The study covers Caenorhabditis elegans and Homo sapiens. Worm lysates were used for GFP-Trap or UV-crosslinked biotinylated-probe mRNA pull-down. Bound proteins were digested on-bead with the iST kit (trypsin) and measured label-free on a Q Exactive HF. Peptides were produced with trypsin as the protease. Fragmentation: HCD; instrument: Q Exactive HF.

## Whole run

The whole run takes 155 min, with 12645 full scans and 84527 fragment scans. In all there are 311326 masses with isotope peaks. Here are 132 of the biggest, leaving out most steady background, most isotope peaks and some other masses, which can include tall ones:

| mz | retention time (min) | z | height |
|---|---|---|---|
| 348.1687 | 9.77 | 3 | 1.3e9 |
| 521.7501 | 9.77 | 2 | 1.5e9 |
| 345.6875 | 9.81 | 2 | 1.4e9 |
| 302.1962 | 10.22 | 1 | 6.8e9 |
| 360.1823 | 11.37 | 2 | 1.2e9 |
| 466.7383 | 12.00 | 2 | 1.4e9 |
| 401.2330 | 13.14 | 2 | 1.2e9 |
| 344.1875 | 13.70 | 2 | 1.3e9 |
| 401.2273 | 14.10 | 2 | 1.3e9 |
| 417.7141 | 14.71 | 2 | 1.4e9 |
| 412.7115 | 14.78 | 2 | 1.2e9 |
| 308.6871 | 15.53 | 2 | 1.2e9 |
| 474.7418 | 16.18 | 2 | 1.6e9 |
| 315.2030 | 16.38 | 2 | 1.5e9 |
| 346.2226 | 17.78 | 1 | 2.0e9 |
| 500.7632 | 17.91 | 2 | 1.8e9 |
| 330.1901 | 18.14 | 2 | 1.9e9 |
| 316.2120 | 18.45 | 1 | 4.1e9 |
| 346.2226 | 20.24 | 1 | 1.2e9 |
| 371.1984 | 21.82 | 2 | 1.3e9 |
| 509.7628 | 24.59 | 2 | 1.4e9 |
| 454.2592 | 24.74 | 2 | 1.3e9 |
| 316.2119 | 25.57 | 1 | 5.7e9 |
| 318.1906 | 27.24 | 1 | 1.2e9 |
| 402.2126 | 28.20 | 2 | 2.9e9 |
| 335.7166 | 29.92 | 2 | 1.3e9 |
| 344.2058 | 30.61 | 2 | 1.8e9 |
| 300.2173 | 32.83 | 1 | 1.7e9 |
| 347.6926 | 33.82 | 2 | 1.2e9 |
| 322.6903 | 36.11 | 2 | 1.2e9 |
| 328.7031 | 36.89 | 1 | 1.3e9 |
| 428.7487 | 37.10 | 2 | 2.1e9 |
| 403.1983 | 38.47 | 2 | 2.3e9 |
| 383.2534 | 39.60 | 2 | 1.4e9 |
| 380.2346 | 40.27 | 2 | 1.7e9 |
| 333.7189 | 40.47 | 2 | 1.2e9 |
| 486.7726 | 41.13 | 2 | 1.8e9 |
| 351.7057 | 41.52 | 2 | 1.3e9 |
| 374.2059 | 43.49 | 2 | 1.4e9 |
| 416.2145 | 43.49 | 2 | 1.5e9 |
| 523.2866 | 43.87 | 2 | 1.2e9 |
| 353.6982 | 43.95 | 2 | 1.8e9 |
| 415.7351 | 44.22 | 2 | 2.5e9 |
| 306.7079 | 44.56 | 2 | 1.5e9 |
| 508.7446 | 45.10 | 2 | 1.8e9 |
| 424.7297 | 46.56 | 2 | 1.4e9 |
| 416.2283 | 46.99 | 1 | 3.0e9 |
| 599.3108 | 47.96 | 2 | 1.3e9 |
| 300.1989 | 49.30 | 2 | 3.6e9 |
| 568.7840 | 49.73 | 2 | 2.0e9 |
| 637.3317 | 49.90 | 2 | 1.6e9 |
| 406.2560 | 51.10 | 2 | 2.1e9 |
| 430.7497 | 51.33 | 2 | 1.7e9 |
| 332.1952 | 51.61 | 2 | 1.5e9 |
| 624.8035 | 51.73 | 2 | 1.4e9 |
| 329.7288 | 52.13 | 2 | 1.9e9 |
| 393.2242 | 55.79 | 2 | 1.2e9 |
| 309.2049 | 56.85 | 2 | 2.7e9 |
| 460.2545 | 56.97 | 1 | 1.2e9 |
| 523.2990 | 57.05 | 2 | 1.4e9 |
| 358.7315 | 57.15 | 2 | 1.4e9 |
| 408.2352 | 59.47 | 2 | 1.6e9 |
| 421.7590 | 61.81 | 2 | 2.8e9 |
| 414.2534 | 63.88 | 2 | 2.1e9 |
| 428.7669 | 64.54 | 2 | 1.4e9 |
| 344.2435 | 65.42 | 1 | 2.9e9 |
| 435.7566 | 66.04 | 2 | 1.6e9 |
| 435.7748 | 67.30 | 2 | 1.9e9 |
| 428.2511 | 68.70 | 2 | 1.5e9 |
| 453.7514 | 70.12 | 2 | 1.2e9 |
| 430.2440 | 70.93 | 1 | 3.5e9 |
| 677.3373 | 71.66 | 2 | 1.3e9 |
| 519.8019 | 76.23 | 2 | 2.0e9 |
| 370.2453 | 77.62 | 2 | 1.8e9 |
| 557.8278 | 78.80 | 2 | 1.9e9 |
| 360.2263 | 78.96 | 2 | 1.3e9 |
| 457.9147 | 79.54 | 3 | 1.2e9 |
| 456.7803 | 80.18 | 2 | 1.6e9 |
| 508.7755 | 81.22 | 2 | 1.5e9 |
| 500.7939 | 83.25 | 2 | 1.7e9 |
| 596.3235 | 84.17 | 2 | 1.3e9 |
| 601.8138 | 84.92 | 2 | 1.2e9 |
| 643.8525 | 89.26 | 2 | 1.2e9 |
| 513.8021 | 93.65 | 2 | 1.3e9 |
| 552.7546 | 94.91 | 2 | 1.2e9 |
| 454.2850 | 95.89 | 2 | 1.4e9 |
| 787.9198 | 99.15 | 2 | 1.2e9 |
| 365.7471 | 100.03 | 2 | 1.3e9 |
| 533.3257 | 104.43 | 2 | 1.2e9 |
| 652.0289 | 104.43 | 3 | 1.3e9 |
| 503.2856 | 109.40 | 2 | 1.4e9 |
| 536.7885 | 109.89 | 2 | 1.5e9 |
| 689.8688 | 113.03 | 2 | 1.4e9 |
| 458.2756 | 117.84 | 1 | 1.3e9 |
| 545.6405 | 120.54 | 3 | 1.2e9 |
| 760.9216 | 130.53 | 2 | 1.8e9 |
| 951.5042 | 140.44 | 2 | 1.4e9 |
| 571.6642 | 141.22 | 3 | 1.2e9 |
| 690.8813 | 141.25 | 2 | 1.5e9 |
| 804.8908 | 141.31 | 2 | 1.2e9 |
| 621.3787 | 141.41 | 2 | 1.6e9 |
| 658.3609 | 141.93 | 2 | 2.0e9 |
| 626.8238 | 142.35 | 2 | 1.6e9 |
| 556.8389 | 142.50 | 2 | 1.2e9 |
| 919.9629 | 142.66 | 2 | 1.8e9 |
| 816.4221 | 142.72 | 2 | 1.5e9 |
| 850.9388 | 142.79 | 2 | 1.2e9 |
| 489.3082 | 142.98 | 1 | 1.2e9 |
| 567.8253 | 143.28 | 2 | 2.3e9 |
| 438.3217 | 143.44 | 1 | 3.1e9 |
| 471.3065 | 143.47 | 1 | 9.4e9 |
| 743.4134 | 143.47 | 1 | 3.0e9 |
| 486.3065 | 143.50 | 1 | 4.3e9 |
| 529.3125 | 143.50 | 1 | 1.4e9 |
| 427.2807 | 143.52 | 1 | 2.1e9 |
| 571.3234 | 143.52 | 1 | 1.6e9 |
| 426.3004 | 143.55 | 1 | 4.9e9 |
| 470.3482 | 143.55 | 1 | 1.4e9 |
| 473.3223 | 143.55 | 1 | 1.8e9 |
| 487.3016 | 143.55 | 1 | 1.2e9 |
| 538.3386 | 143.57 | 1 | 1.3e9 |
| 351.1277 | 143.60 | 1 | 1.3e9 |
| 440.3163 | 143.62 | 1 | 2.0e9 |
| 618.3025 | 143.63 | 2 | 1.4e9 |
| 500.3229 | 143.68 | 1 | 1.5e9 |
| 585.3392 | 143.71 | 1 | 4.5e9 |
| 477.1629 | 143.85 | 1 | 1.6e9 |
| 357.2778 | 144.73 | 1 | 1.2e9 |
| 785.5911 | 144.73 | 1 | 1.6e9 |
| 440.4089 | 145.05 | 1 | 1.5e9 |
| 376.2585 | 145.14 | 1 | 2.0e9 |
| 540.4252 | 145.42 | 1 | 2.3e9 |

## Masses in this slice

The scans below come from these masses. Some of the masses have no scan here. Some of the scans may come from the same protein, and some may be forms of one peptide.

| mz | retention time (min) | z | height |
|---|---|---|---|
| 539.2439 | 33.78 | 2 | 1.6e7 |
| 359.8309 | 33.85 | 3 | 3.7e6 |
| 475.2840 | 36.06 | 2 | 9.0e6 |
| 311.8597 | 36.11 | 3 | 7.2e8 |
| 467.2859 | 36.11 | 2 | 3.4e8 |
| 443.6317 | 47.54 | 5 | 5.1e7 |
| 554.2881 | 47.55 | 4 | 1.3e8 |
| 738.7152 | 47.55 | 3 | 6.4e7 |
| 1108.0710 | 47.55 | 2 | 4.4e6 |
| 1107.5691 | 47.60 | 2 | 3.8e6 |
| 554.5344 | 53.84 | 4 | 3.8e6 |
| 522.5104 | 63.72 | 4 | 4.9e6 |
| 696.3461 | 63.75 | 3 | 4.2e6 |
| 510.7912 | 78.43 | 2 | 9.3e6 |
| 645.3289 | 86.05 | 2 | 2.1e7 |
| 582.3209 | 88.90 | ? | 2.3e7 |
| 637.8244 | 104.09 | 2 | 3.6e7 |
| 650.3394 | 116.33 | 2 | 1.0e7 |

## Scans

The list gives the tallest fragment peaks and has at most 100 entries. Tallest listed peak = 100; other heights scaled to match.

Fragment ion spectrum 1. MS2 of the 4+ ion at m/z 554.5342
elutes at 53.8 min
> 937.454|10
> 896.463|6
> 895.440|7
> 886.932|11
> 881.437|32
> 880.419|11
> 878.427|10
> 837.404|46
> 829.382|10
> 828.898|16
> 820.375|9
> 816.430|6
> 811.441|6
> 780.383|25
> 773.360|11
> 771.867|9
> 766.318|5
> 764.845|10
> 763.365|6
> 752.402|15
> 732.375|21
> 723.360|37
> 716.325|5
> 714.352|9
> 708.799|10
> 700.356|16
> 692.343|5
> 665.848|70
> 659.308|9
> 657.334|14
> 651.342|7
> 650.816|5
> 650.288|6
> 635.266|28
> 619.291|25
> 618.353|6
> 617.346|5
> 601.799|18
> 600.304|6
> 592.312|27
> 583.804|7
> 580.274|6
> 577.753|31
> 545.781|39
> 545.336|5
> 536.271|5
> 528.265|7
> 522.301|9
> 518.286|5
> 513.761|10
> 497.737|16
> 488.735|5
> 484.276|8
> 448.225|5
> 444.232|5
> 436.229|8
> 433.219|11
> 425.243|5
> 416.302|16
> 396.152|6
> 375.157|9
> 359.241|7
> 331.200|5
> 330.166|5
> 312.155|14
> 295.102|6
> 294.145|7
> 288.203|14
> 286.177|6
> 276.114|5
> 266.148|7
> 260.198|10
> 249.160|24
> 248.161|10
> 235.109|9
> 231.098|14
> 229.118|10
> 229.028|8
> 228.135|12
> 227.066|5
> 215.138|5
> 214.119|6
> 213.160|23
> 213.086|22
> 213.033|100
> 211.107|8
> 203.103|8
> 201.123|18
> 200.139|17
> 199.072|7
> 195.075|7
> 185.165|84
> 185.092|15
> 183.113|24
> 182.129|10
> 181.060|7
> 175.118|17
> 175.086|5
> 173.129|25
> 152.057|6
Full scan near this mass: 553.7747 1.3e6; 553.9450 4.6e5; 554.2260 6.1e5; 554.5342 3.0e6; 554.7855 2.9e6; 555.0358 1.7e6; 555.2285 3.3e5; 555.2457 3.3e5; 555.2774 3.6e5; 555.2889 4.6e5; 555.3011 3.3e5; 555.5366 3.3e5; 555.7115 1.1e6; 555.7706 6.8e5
Likeliest peptide: LVETVNNN[Deamidated]FSERHEEIRK, very likely
Marked peaks: a2 = 185.165, y3-NH3++ = 200.139, b2 = 213.160, internal VET-H2O = 312.155, internal VET = 330.166, internal HEE = 396.152, y3 = 416.302, b4-H2O = 425.243, y10+++ = 444.232, y7++ = 484.276, y4 = 545.336, y9-NH3++ = 583.804, y9++ = 592.312, y10-NH3++ = 657.334, y10++ = 665.848, y11-H2O++ = 714.352, y11++ = 723.360, b7-H2O = 752.402, y12-NH3++ = 771.867, y12++ = 780.383, y6 = 811.441, y13-NH3++ = 828.898, y13++ = 837.404, y14-NH3++ = 878.427, y14++ = 886.932, y15++ = 937.454

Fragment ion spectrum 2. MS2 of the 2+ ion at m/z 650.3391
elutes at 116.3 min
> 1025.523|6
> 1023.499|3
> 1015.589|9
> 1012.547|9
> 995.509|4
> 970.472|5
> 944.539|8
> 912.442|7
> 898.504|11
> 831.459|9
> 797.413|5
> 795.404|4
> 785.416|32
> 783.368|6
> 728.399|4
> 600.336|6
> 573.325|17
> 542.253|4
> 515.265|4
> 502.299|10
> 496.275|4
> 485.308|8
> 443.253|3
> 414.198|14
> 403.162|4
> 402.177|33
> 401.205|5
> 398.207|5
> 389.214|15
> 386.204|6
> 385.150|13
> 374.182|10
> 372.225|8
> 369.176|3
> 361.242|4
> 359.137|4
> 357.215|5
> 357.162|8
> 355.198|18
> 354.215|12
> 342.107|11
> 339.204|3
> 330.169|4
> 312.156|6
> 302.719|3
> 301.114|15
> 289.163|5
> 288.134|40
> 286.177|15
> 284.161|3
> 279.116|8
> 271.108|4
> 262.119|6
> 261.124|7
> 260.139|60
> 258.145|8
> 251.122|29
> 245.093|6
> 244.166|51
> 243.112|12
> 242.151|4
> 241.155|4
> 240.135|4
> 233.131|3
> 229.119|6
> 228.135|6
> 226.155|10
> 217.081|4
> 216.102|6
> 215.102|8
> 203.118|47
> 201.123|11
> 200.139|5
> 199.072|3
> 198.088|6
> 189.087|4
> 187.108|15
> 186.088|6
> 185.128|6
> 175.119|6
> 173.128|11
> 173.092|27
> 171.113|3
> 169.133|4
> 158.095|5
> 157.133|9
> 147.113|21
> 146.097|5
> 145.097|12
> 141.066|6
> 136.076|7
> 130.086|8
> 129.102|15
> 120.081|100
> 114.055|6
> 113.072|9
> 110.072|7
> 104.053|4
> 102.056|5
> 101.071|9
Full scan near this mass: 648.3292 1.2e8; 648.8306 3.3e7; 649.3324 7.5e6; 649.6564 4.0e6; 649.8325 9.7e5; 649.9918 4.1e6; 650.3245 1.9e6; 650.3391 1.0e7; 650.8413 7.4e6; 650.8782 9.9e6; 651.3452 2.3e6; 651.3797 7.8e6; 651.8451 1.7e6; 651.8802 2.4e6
Likeliest peptide: [Delta:H(2)C(2)]-NFNIGQDIQPK, likely
Marked peaks: imm. Q = 101.071, a1 = 113.072, imm. F = 120.081, y1-H2O = 129.102, y1-NH3 = 130.086, b1 = 141.066, y1 = 147.113, internal IG = 171.113, internal GQ = 186.088, internal NI-CO = 200.139, internal DI-CO = 201.123, y2-H2O = 226.155, internal NI = 228.135, internal DI = 229.119, internal IQ = 242.151, y2 = 244.166, a2 = 260.139, internal FN = 262.119, b2-NH3 = 271.108, b2 = 288.134, internal GQD = 301.114, internal IQP = 339.204, y3-H2O = 354.215, y3-NH3 = 355.198, y3 = 372.225, a3 = 374.182, b3-NH3 = 385.150, b3 = 402.177, internal IGQD = 414.198, y4 = 485.308, b4 = 515.265, y5 = 600.336, y6 = 728.399, y7 = 785.416, y8 = 898.504, y9-NH3 = 995.509, y9 = 1012.547

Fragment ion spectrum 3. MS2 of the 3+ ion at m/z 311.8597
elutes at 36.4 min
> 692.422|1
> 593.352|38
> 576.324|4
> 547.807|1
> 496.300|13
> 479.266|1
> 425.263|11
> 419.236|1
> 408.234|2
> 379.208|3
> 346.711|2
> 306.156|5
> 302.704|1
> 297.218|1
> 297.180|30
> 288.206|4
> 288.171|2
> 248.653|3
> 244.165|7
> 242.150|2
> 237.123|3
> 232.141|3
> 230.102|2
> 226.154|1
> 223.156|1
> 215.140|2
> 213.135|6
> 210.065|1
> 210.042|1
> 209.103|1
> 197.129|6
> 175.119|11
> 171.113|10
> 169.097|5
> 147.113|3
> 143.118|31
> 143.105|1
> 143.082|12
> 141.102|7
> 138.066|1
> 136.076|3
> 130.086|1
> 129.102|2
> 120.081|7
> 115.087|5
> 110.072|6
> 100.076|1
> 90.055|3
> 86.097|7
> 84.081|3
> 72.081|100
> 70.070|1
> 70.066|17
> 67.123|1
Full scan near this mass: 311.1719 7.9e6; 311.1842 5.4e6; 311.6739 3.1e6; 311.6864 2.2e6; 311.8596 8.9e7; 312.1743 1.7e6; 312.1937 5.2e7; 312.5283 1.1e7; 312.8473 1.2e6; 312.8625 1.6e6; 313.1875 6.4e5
Likeliest peptide: VAAVPAHIR, near certain
Marked peaks: imm. P = 70.066, imm. V = 72.081, imm. L/I = 86.097, imm. H = 110.072, internal AA-CO = 115.087, internal PA-CO = 141.102, internal AA = 143.082, a2 = 143.118, internal PA = 169.097, b2 = 171.113, y1 = 175.119, internal VP = 197.129, internal AH = 209.103, y3++ = 213.135, b3 = 242.150, y4++ = 248.653, y2 = 288.206, y5++ = 297.180, internal PAH = 306.156, y6++ = 346.711, y3-NH3 = 408.234, y3 = 425.263, y4 = 496.300, y5-NH3 = 576.324, y5 = 593.352, y6 = 692.422

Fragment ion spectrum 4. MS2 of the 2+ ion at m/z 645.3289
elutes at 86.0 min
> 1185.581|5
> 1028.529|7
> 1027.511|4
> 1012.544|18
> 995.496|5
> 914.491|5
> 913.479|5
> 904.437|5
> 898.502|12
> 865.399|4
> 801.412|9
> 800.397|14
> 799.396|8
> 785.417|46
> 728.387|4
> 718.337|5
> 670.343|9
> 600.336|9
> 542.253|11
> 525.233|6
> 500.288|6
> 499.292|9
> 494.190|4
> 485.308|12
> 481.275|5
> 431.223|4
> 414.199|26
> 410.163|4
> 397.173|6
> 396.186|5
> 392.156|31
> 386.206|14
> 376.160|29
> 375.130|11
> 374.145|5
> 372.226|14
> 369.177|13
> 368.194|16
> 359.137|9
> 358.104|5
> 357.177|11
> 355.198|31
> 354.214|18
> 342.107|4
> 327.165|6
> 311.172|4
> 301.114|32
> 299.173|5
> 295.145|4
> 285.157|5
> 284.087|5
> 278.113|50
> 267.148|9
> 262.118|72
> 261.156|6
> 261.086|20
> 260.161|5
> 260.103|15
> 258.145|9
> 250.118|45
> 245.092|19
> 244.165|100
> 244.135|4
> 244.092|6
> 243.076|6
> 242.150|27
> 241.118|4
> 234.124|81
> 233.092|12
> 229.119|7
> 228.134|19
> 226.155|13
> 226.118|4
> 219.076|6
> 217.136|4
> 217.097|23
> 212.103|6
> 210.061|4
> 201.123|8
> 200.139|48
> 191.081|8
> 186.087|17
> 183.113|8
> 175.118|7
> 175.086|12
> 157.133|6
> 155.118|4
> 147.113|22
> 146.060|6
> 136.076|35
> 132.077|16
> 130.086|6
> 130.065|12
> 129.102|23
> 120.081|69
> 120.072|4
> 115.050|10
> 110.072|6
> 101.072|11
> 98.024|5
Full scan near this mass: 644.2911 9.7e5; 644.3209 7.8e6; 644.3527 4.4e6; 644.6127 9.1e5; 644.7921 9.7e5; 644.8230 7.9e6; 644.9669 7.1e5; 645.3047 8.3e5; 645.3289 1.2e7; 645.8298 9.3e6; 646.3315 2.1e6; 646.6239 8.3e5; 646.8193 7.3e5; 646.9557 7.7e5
Likeliest peptide: no confident match

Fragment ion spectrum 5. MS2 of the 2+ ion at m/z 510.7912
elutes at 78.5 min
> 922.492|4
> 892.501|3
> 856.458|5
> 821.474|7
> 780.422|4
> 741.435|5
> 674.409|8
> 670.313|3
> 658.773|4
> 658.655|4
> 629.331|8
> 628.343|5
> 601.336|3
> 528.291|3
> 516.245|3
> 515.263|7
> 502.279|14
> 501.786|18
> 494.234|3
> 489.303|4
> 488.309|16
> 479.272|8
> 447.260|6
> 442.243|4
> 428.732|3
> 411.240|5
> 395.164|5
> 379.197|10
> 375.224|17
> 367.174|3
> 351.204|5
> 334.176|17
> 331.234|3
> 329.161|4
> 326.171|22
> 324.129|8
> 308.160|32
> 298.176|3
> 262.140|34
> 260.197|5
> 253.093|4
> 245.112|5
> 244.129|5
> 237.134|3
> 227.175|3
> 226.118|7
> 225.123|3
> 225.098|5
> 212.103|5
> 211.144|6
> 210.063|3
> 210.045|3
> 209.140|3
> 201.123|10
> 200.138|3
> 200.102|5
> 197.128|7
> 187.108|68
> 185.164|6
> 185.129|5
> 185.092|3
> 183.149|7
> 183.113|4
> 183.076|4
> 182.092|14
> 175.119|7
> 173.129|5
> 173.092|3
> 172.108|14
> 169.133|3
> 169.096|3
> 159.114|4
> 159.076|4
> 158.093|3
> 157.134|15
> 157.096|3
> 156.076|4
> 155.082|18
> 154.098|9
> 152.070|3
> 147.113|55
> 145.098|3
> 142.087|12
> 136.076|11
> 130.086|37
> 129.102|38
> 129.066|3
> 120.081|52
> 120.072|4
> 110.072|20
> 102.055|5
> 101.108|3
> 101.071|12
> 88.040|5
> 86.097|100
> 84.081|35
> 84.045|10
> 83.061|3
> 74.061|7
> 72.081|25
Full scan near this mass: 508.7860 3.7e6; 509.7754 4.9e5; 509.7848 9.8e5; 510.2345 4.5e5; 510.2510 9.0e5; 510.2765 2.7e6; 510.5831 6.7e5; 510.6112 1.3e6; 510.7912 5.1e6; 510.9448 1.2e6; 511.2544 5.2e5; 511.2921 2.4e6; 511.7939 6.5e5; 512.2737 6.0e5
Likeliest peptide: QAFK[Carboxymethyl]LLDK, likely
Marked peaks: imm. Q-NH3 = 84.045, imm. K-NH3 = 84.081, imm. L/I = 86.097, imm. D = 88.040, a1 = 101.071, imm. K = 101.108, imm. F = 120.081, y1-H2O = 129.102, y1-NH3 = 130.086, y1 = 147.113, a2 = 172.108, b2-H2O = 182.092, b2-NH3 = 183.076, b2 = 200.102, internal LL = 227.175, y2-H2O = 244.129, y2-NH3 = 245.112, y2 = 262.140, b3-H2O = 329.161, internal FK[Carboxymethyl] = 334.176, y3 = 375.224, y6++ = 411.240, b7-H2O++ = 428.732, internal FK[Carboxymethyl]L = 447.260, y4 = 488.309, precursor-H2O++ = 501.786, precursor-NH3++ = 502.279, b4-H2O = 515.263, b4-NH3 = 516.245, b5-H2O = 628.343, b5-NH3 = 629.331, y5 = 674.409, b6-H2O = 741.435, y6 = 821.474, b7-H2O = 856.458, y7 = 892.501

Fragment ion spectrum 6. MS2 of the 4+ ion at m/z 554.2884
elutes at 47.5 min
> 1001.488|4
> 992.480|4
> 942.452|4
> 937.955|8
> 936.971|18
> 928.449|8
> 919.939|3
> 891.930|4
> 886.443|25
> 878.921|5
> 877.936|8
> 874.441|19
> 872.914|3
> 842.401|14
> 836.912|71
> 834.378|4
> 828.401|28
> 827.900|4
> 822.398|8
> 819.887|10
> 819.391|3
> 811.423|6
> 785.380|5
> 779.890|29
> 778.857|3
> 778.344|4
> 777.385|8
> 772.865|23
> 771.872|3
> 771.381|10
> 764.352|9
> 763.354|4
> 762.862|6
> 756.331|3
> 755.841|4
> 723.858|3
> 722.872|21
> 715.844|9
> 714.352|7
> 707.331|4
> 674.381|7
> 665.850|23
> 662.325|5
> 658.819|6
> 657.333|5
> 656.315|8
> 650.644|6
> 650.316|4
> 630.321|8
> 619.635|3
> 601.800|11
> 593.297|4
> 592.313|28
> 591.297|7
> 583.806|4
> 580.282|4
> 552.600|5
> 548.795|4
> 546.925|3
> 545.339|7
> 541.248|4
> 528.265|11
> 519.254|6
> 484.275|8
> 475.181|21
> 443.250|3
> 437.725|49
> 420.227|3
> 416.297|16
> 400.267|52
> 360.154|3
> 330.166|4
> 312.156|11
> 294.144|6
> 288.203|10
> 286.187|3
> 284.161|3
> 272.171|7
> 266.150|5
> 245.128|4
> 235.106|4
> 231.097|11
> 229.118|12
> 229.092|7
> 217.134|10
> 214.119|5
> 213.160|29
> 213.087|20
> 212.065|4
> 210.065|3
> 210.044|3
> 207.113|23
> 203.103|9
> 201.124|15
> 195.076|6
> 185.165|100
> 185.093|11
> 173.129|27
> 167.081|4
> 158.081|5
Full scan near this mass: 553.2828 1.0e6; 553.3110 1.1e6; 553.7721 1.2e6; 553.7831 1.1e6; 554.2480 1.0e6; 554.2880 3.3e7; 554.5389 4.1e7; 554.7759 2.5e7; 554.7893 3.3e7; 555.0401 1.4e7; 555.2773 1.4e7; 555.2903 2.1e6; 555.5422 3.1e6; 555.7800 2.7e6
Against scan 1, this peptide measures about 0.98 Da lighter. The peaks in common include scan 1's b2, y3, y4, y7++, y9++ and y10++. Shifted by that mass, divided by the ion's charge: scan 1's y11++ to 722.872, y12++ to 779.890, y13++ to 836.912, y14++ to 886.443, y15++ to 936.971.
Likeliest peptide: LVETVNNNFSERHEEIRK, near certain
Marked peaks: internal TV-CO = 173.129, a2 = 185.165, internal TV = 201.124, internal ET-CO = 203.103, internal FS-CO = 207.113, internal ET-H2O = 213.087, b2 = 213.160, internal VN = 214.119, internal NN = 229.092, internal VE = 229.118, internal ET = 231.097, internal FS = 235.106, y2-NH3 = 286.187, internal VET-H2O = 312.156, internal VET = 330.166, y3 = 416.297, b4 = 443.250, y7++ = 484.275, y4 = 545.339, y8++ = 548.795, y9-NH3++ = 583.806, y14+++ = 591.297, y9++ = 592.313, y10-NH3++ = 657.333, y10++ = 665.850, y5 = 674.381, y11-NH3++ = 714.352, y11++ = 722.872, y12-NH3++ = 771.381, y12++ = 779.890, y13-H2O++ = 827.900, y13-NH3++ = 828.401, y13++ = 836.912, y14-NH3++ = 877.936, y14++ = 886.443, y15-NH3++ = 928.449, y15++ = 936.971, y16-H2O++ = 992.480, y16++ = 1001.488

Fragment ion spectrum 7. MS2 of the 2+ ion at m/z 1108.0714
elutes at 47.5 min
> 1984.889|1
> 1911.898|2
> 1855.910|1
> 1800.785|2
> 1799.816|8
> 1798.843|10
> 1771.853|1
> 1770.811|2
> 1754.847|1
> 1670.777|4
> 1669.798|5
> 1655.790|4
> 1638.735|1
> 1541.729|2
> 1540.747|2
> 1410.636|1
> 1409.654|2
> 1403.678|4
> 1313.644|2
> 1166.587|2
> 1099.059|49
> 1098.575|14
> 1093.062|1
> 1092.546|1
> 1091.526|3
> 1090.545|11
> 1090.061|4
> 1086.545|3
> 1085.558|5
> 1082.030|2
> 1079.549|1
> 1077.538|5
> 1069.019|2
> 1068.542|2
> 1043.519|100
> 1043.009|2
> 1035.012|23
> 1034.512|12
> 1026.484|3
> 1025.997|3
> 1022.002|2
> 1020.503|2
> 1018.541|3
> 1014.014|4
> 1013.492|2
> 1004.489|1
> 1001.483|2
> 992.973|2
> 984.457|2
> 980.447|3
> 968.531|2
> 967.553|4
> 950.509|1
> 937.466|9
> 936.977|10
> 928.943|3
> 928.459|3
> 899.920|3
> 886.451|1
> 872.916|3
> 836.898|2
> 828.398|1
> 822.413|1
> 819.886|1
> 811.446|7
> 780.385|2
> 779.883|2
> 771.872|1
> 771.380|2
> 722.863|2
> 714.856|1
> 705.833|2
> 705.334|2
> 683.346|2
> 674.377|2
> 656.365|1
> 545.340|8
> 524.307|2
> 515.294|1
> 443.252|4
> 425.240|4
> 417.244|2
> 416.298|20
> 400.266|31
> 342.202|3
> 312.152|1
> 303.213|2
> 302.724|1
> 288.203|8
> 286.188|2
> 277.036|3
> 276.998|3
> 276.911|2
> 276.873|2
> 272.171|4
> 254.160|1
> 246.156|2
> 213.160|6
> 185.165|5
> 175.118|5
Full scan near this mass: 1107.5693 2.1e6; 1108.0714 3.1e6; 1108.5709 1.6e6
Likeliest peptide: LVETVNNNFSERHEEIRK with an M+1 precursor, near certain
Marked peaks: a2 = 185.165, b2 = 213.160, y2-NH3 = 286.188, y2 = 303.213, b3 = 342.202, y3 = 416.298, b4-H2O = 425.240, b4 = 443.252, b5-H2O = 524.307, y4 = 545.340, b6 = 656.365, y5 = 674.377, y11++ = 722.863, y12-NH3++ = 771.380, y12++ = 779.883, y12++ isotope = 780.385, y6 = 811.446, y13-NH3++ = 828.398, y13++ = 836.898, y14++ = 886.451, b15++ = 899.920, y15-NH3++ = 928.459, y15++ = 936.977, y7-NH3 = 950.509, y7 = 967.553, y16-NH3++ = 992.973, y16++ = 1001.483, b9-H2O = 1013.492, b17-NH3++ = 1025.997, b17++ = 1034.512, b17++ isotope = 1035.012, y8-NH3 = 1079.549, precursor-H2O++ = 1098.575, precursor-NH3++ = 1099.059, y9-NH3 = 1166.587, y10-NH3 = 1313.644, b12 = 1403.678, b13 = 1540.747, y12-NH3 = 1541.729, y13-NH3 = 1655.790, b14 = 1669.798, y14-NH3 = 1754.847, y14 = 1771.853, b15 = 1798.843, y15-NH3 = 1855.910, b16 = 1911.898

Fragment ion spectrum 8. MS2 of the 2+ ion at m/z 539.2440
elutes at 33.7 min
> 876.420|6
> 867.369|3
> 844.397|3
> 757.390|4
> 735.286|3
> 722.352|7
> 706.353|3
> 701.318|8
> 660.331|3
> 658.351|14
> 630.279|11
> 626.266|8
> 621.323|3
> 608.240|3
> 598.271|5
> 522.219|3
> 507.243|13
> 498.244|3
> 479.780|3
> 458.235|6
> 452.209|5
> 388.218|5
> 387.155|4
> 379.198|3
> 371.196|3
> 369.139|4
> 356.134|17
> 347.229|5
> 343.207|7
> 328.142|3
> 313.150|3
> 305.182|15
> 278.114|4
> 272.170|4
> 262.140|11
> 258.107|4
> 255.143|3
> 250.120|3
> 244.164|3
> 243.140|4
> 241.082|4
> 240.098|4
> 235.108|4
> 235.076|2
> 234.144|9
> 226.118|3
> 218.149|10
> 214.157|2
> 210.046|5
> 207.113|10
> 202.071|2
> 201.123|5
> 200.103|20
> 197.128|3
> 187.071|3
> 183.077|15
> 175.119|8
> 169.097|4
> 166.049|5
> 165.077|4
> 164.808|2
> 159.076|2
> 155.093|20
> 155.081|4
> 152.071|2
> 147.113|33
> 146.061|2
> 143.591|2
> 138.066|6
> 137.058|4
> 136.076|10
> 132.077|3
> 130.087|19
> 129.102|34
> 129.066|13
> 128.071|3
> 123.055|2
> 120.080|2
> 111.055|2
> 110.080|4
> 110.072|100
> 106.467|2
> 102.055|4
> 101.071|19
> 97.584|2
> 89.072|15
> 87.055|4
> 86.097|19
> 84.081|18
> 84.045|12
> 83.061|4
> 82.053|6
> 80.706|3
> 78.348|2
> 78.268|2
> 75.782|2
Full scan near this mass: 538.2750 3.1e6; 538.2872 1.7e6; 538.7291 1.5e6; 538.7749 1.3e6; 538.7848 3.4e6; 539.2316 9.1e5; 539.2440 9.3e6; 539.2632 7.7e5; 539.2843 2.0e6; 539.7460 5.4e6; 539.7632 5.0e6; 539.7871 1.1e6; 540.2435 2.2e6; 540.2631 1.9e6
Likeliest peptide: HW[Dioxidation]GGGVM[Oxidation]SAK, very likely
Marked peaks: imm. K-NH3 = 84.081, imm. H = 110.072, y1-H2O = 129.102, y1-NH3 = 130.087, y1 = 147.113, y2-NH3 = 201.123, y2 = 218.149, y3 = 305.182, a2 = 328.142, b2 = 356.134, b7++ = 387.155, y4-CH4SO = 388.218, y4 = 452.209, precursor-CH4SO++ = 507.243, a6 = 598.271, b6 = 626.266, y8-CH4SO = 658.351, y8 = 722.352, b9-CH4SO = 867.369, y9-CH4SO = 876.420

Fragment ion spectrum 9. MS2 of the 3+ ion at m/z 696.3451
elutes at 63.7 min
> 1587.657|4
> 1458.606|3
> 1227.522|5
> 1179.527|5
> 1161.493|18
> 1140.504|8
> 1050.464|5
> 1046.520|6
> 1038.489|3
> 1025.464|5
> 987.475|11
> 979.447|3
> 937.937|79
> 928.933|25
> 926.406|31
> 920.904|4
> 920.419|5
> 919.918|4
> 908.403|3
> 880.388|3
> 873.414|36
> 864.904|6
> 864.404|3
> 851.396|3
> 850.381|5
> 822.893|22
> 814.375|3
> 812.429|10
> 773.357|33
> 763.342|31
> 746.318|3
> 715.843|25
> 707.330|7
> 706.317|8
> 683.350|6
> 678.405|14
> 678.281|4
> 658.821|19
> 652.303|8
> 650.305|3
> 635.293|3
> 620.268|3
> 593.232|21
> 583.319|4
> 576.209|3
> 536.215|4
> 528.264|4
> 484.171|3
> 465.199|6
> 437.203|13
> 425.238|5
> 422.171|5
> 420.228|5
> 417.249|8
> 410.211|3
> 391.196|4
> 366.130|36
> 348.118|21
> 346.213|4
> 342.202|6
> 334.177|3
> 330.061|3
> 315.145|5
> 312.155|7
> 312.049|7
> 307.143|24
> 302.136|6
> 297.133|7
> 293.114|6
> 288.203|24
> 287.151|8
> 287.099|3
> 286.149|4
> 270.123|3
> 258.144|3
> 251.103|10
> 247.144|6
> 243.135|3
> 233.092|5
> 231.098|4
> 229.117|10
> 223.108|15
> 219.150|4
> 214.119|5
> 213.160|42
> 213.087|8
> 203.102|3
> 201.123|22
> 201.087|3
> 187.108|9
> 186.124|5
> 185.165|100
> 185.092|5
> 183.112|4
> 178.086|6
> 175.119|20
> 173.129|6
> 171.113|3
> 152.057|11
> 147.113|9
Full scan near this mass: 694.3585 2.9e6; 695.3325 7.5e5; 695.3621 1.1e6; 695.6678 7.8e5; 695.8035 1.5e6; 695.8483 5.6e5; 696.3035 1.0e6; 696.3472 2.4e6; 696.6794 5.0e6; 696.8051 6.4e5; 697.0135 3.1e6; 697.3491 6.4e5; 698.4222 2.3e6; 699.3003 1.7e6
Against scan 1, this peptide measures about 128.09 Da lighter. The peaks in common include that scan's b2. Shifted by that mass, divided by the ion's charge: that scan's y3 to 288.203 (y2 here), y4 to 417.249 (y3 here), y6 to 683.350 (y5 here), y7++ to 420.228 (y6++ here), y9++ to 528.264 (y8++ here).
Likeliest peptide: LVETVN[Deamidated]NNFSERHEEIR, very likely
Marked peaks: internal TV-CO = 173.129, y1 = 175.119, internal TV-H2O = 183.112, a2 = 185.165, internal TV = 201.123, internal ET-CO = 203.102, internal ET-H2O = 213.087, b2 = 213.160, internal VE = 229.117, internal ET = 231.098, internal EI = 243.135, internal ER = 286.149, y2 = 288.203, b3 = 342.202, y3 = 417.249, y6++ = 420.228, b4-H2O = 425.238, y8++ = 528.264, y10-NH3++ = 650.305, y10++ = 658.821, y5 = 683.350, y11-NH3++ = 707.330, y11++ = 715.843, y12++ = 773.357, y13-NH3++ = 814.375, y13++ = 822.893, y14-H2O++ = 864.404, y14-NH3++ = 864.904, y14++ = 873.414, y15-H2O++ = 928.933, y15++ = 937.937, y16++ = 987.475, y8-NH3 = 1038.489

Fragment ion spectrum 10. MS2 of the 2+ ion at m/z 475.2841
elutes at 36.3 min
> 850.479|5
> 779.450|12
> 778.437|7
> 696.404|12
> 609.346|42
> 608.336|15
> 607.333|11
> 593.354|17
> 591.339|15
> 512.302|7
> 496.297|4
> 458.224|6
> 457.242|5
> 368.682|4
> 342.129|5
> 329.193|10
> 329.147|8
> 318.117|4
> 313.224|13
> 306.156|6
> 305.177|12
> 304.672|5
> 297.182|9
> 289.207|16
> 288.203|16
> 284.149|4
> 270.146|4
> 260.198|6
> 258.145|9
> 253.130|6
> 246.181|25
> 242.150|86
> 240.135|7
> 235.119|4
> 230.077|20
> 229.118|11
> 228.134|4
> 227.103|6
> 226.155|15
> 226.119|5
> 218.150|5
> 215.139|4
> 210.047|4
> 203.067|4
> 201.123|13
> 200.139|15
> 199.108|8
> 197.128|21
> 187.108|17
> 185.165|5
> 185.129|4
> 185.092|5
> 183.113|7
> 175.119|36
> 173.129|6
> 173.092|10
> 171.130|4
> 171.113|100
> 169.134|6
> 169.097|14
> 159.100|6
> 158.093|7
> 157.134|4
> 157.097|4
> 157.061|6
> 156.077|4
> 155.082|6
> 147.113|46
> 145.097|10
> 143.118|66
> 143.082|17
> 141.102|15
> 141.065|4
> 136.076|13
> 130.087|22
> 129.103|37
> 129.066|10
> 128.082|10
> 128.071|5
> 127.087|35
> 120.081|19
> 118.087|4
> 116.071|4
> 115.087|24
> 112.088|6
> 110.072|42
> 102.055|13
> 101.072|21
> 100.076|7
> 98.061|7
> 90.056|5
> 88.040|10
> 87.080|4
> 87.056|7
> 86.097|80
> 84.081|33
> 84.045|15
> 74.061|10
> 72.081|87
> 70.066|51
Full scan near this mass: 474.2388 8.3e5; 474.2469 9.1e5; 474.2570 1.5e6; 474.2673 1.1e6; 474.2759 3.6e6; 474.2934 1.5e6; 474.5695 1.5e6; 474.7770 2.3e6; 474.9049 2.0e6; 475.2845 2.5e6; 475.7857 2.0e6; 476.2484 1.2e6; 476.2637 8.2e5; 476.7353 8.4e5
Against scan 3, this peptide measures about 16.00 Da heavier. Shared peaks include that scan's b2, b3, y1, y2 and y4. Shifted by that mass, divided by the ion's charge: scan 3's y5 to 609.346, y5++ to 305.177.
Likeliest peptide: VAAVP[Oxidation]AHIR, toss-up; VAAVPAH[Oxidation]IR, long shot
Marked peaks (best match): imm. P = 70.066, imm. V = 72.081, imm. L/I = 86.097, imm. H = 110.072, imm. R-NH3 = 112.088, internal AA-CO = 115.087, internal AA = 143.082, a2 = 143.118, internal P[Oxidation]A-CO = 157.097, y1-NH3 = 158.093, b2 = 171.113, y1 = 175.119, internal P[Oxidation]A = 185.092, b3 = 242.150, y2 = 288.203, y5++ = 305.177, y4 = 496.297, y5 = 609.346, y7 = 779.450

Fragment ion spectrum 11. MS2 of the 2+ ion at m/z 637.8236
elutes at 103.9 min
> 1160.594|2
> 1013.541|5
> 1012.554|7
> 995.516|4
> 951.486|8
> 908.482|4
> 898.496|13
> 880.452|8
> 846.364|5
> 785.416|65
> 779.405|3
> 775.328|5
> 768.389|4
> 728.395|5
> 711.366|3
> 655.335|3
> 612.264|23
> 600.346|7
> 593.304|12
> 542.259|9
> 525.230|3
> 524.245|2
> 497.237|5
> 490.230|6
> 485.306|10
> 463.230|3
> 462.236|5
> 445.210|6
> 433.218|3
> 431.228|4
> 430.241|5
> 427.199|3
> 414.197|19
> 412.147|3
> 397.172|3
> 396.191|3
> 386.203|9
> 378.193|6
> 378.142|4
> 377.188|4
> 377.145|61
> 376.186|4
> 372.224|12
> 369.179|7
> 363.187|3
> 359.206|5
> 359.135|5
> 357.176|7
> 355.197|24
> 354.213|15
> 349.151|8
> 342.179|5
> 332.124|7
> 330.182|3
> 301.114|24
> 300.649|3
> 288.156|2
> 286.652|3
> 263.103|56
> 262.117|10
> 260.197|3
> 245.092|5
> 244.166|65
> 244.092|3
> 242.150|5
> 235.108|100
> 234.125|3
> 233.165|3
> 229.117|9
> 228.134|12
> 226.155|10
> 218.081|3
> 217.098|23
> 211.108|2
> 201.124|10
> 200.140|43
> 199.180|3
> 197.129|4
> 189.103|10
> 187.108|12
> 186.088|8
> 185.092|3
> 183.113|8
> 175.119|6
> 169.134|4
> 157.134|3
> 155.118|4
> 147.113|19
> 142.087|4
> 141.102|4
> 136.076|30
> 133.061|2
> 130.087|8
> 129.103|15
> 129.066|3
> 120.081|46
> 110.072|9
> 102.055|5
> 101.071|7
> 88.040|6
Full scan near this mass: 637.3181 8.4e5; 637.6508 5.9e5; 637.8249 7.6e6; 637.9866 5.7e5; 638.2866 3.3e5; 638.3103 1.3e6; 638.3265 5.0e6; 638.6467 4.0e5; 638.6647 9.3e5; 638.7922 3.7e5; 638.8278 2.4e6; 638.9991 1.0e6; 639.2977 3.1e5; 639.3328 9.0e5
Likeliest peptide: N[Deamidated]FNIGQDIQPK, likely; NFN[Deamidated]IGQDIQPK, long shot
Marked peaks (best match): a1 = 88.040, imm. Q = 101.071, imm. F = 120.081, y1-H2O = 129.103, y1-NH3 = 130.087, y1 = 147.113, internal GQ = 186.088, internal NI-CO = 200.140, internal DI-CO = 201.124, y2-H2O = 226.155, internal NI = 228.134, internal DI = 229.117, internal FN-CO = 234.125, a2 = 235.108, internal IQ = 242.150, internal QD = 244.092, y2 = 244.166, b2-H2O = 245.092, internal FN = 262.117, b2 = 263.103, internal GQD = 301.114, a3 = 349.151, y3-H2O = 354.213, y3-NH3 = 355.197, internal QDI = 357.176, b3-H2O = 359.135, y3 = 372.224, b3 = 377.145, internal IGQD = 414.197, a4 = 462.236, y4 = 485.306, b4 = 490.230, y6-NH3 = 711.366, y6 = 728.395, y7-NH3 = 768.389, y7 = 785.416, y8 = 898.496, y9-NH3 = 995.516

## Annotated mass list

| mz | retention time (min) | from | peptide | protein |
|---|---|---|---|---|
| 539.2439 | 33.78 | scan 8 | HW[Dioxidation]GGGVM[Oxidation]SAK | rpl-7A |
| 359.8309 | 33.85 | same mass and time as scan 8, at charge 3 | HW[Dioxidation]GGGVM[Oxidation]SAK | rpl-7A |
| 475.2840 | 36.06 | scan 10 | VAAVP[Oxidation]AHIR (uncertain) | rpl-7A, if the peptide is right |
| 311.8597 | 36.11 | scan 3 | VAAVPAHIR | rpl-7A |
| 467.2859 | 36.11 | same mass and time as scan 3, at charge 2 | VAAVPAHIR | rpl-7A |
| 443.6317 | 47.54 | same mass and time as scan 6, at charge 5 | LVETVNNNFSERHEEIRK | rpl-7A |
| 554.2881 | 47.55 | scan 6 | LVETVNNNFSERHEEIRK | rpl-7A |
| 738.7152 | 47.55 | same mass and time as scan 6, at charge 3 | LVETVNNNFSERHEEIRK | rpl-7A |
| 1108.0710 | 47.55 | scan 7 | LVETVNNNFSERHEEIRK with an M+1 precursor | rpl-7A |
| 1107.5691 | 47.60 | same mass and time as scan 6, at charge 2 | LVETVNNNFSERHEEIRK | rpl-7A |
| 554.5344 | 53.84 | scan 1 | LVETVNNN[Deamidated]FSERHEEIRK | rpl-7A |
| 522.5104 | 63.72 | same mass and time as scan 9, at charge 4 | LVETVN[Deamidated]NNFSERHEEIR | rpl-7A |
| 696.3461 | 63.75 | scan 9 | LVETVN[Deamidated]NNFSERHEEIR | rpl-7A |
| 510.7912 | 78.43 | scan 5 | QAFK[Carboxymethyl]LLDK (uncertain) | rpl-7A, if the peptide is right |
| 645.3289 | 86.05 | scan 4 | not assigned | - |
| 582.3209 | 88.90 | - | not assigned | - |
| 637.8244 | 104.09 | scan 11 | N[Deamidated]FNIGQDIQPK (site uncertain) | rpl-7A |
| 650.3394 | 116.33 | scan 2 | [Delta:H(2)C(2)]-NFNIGQDIQPK (uncertain) | rpl-7A, if the peptide is right |

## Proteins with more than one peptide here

- Scans 1, 3, 6, 7, 8, 9 and 11: 5 peptides of Large ribosomal subunit protein eL8 (rpl-7A, Q966C6). These scans cover residues 11-19, 39-49 and 219-246 of its 265 residues. Scans 2, 5 and 10 may belong here too.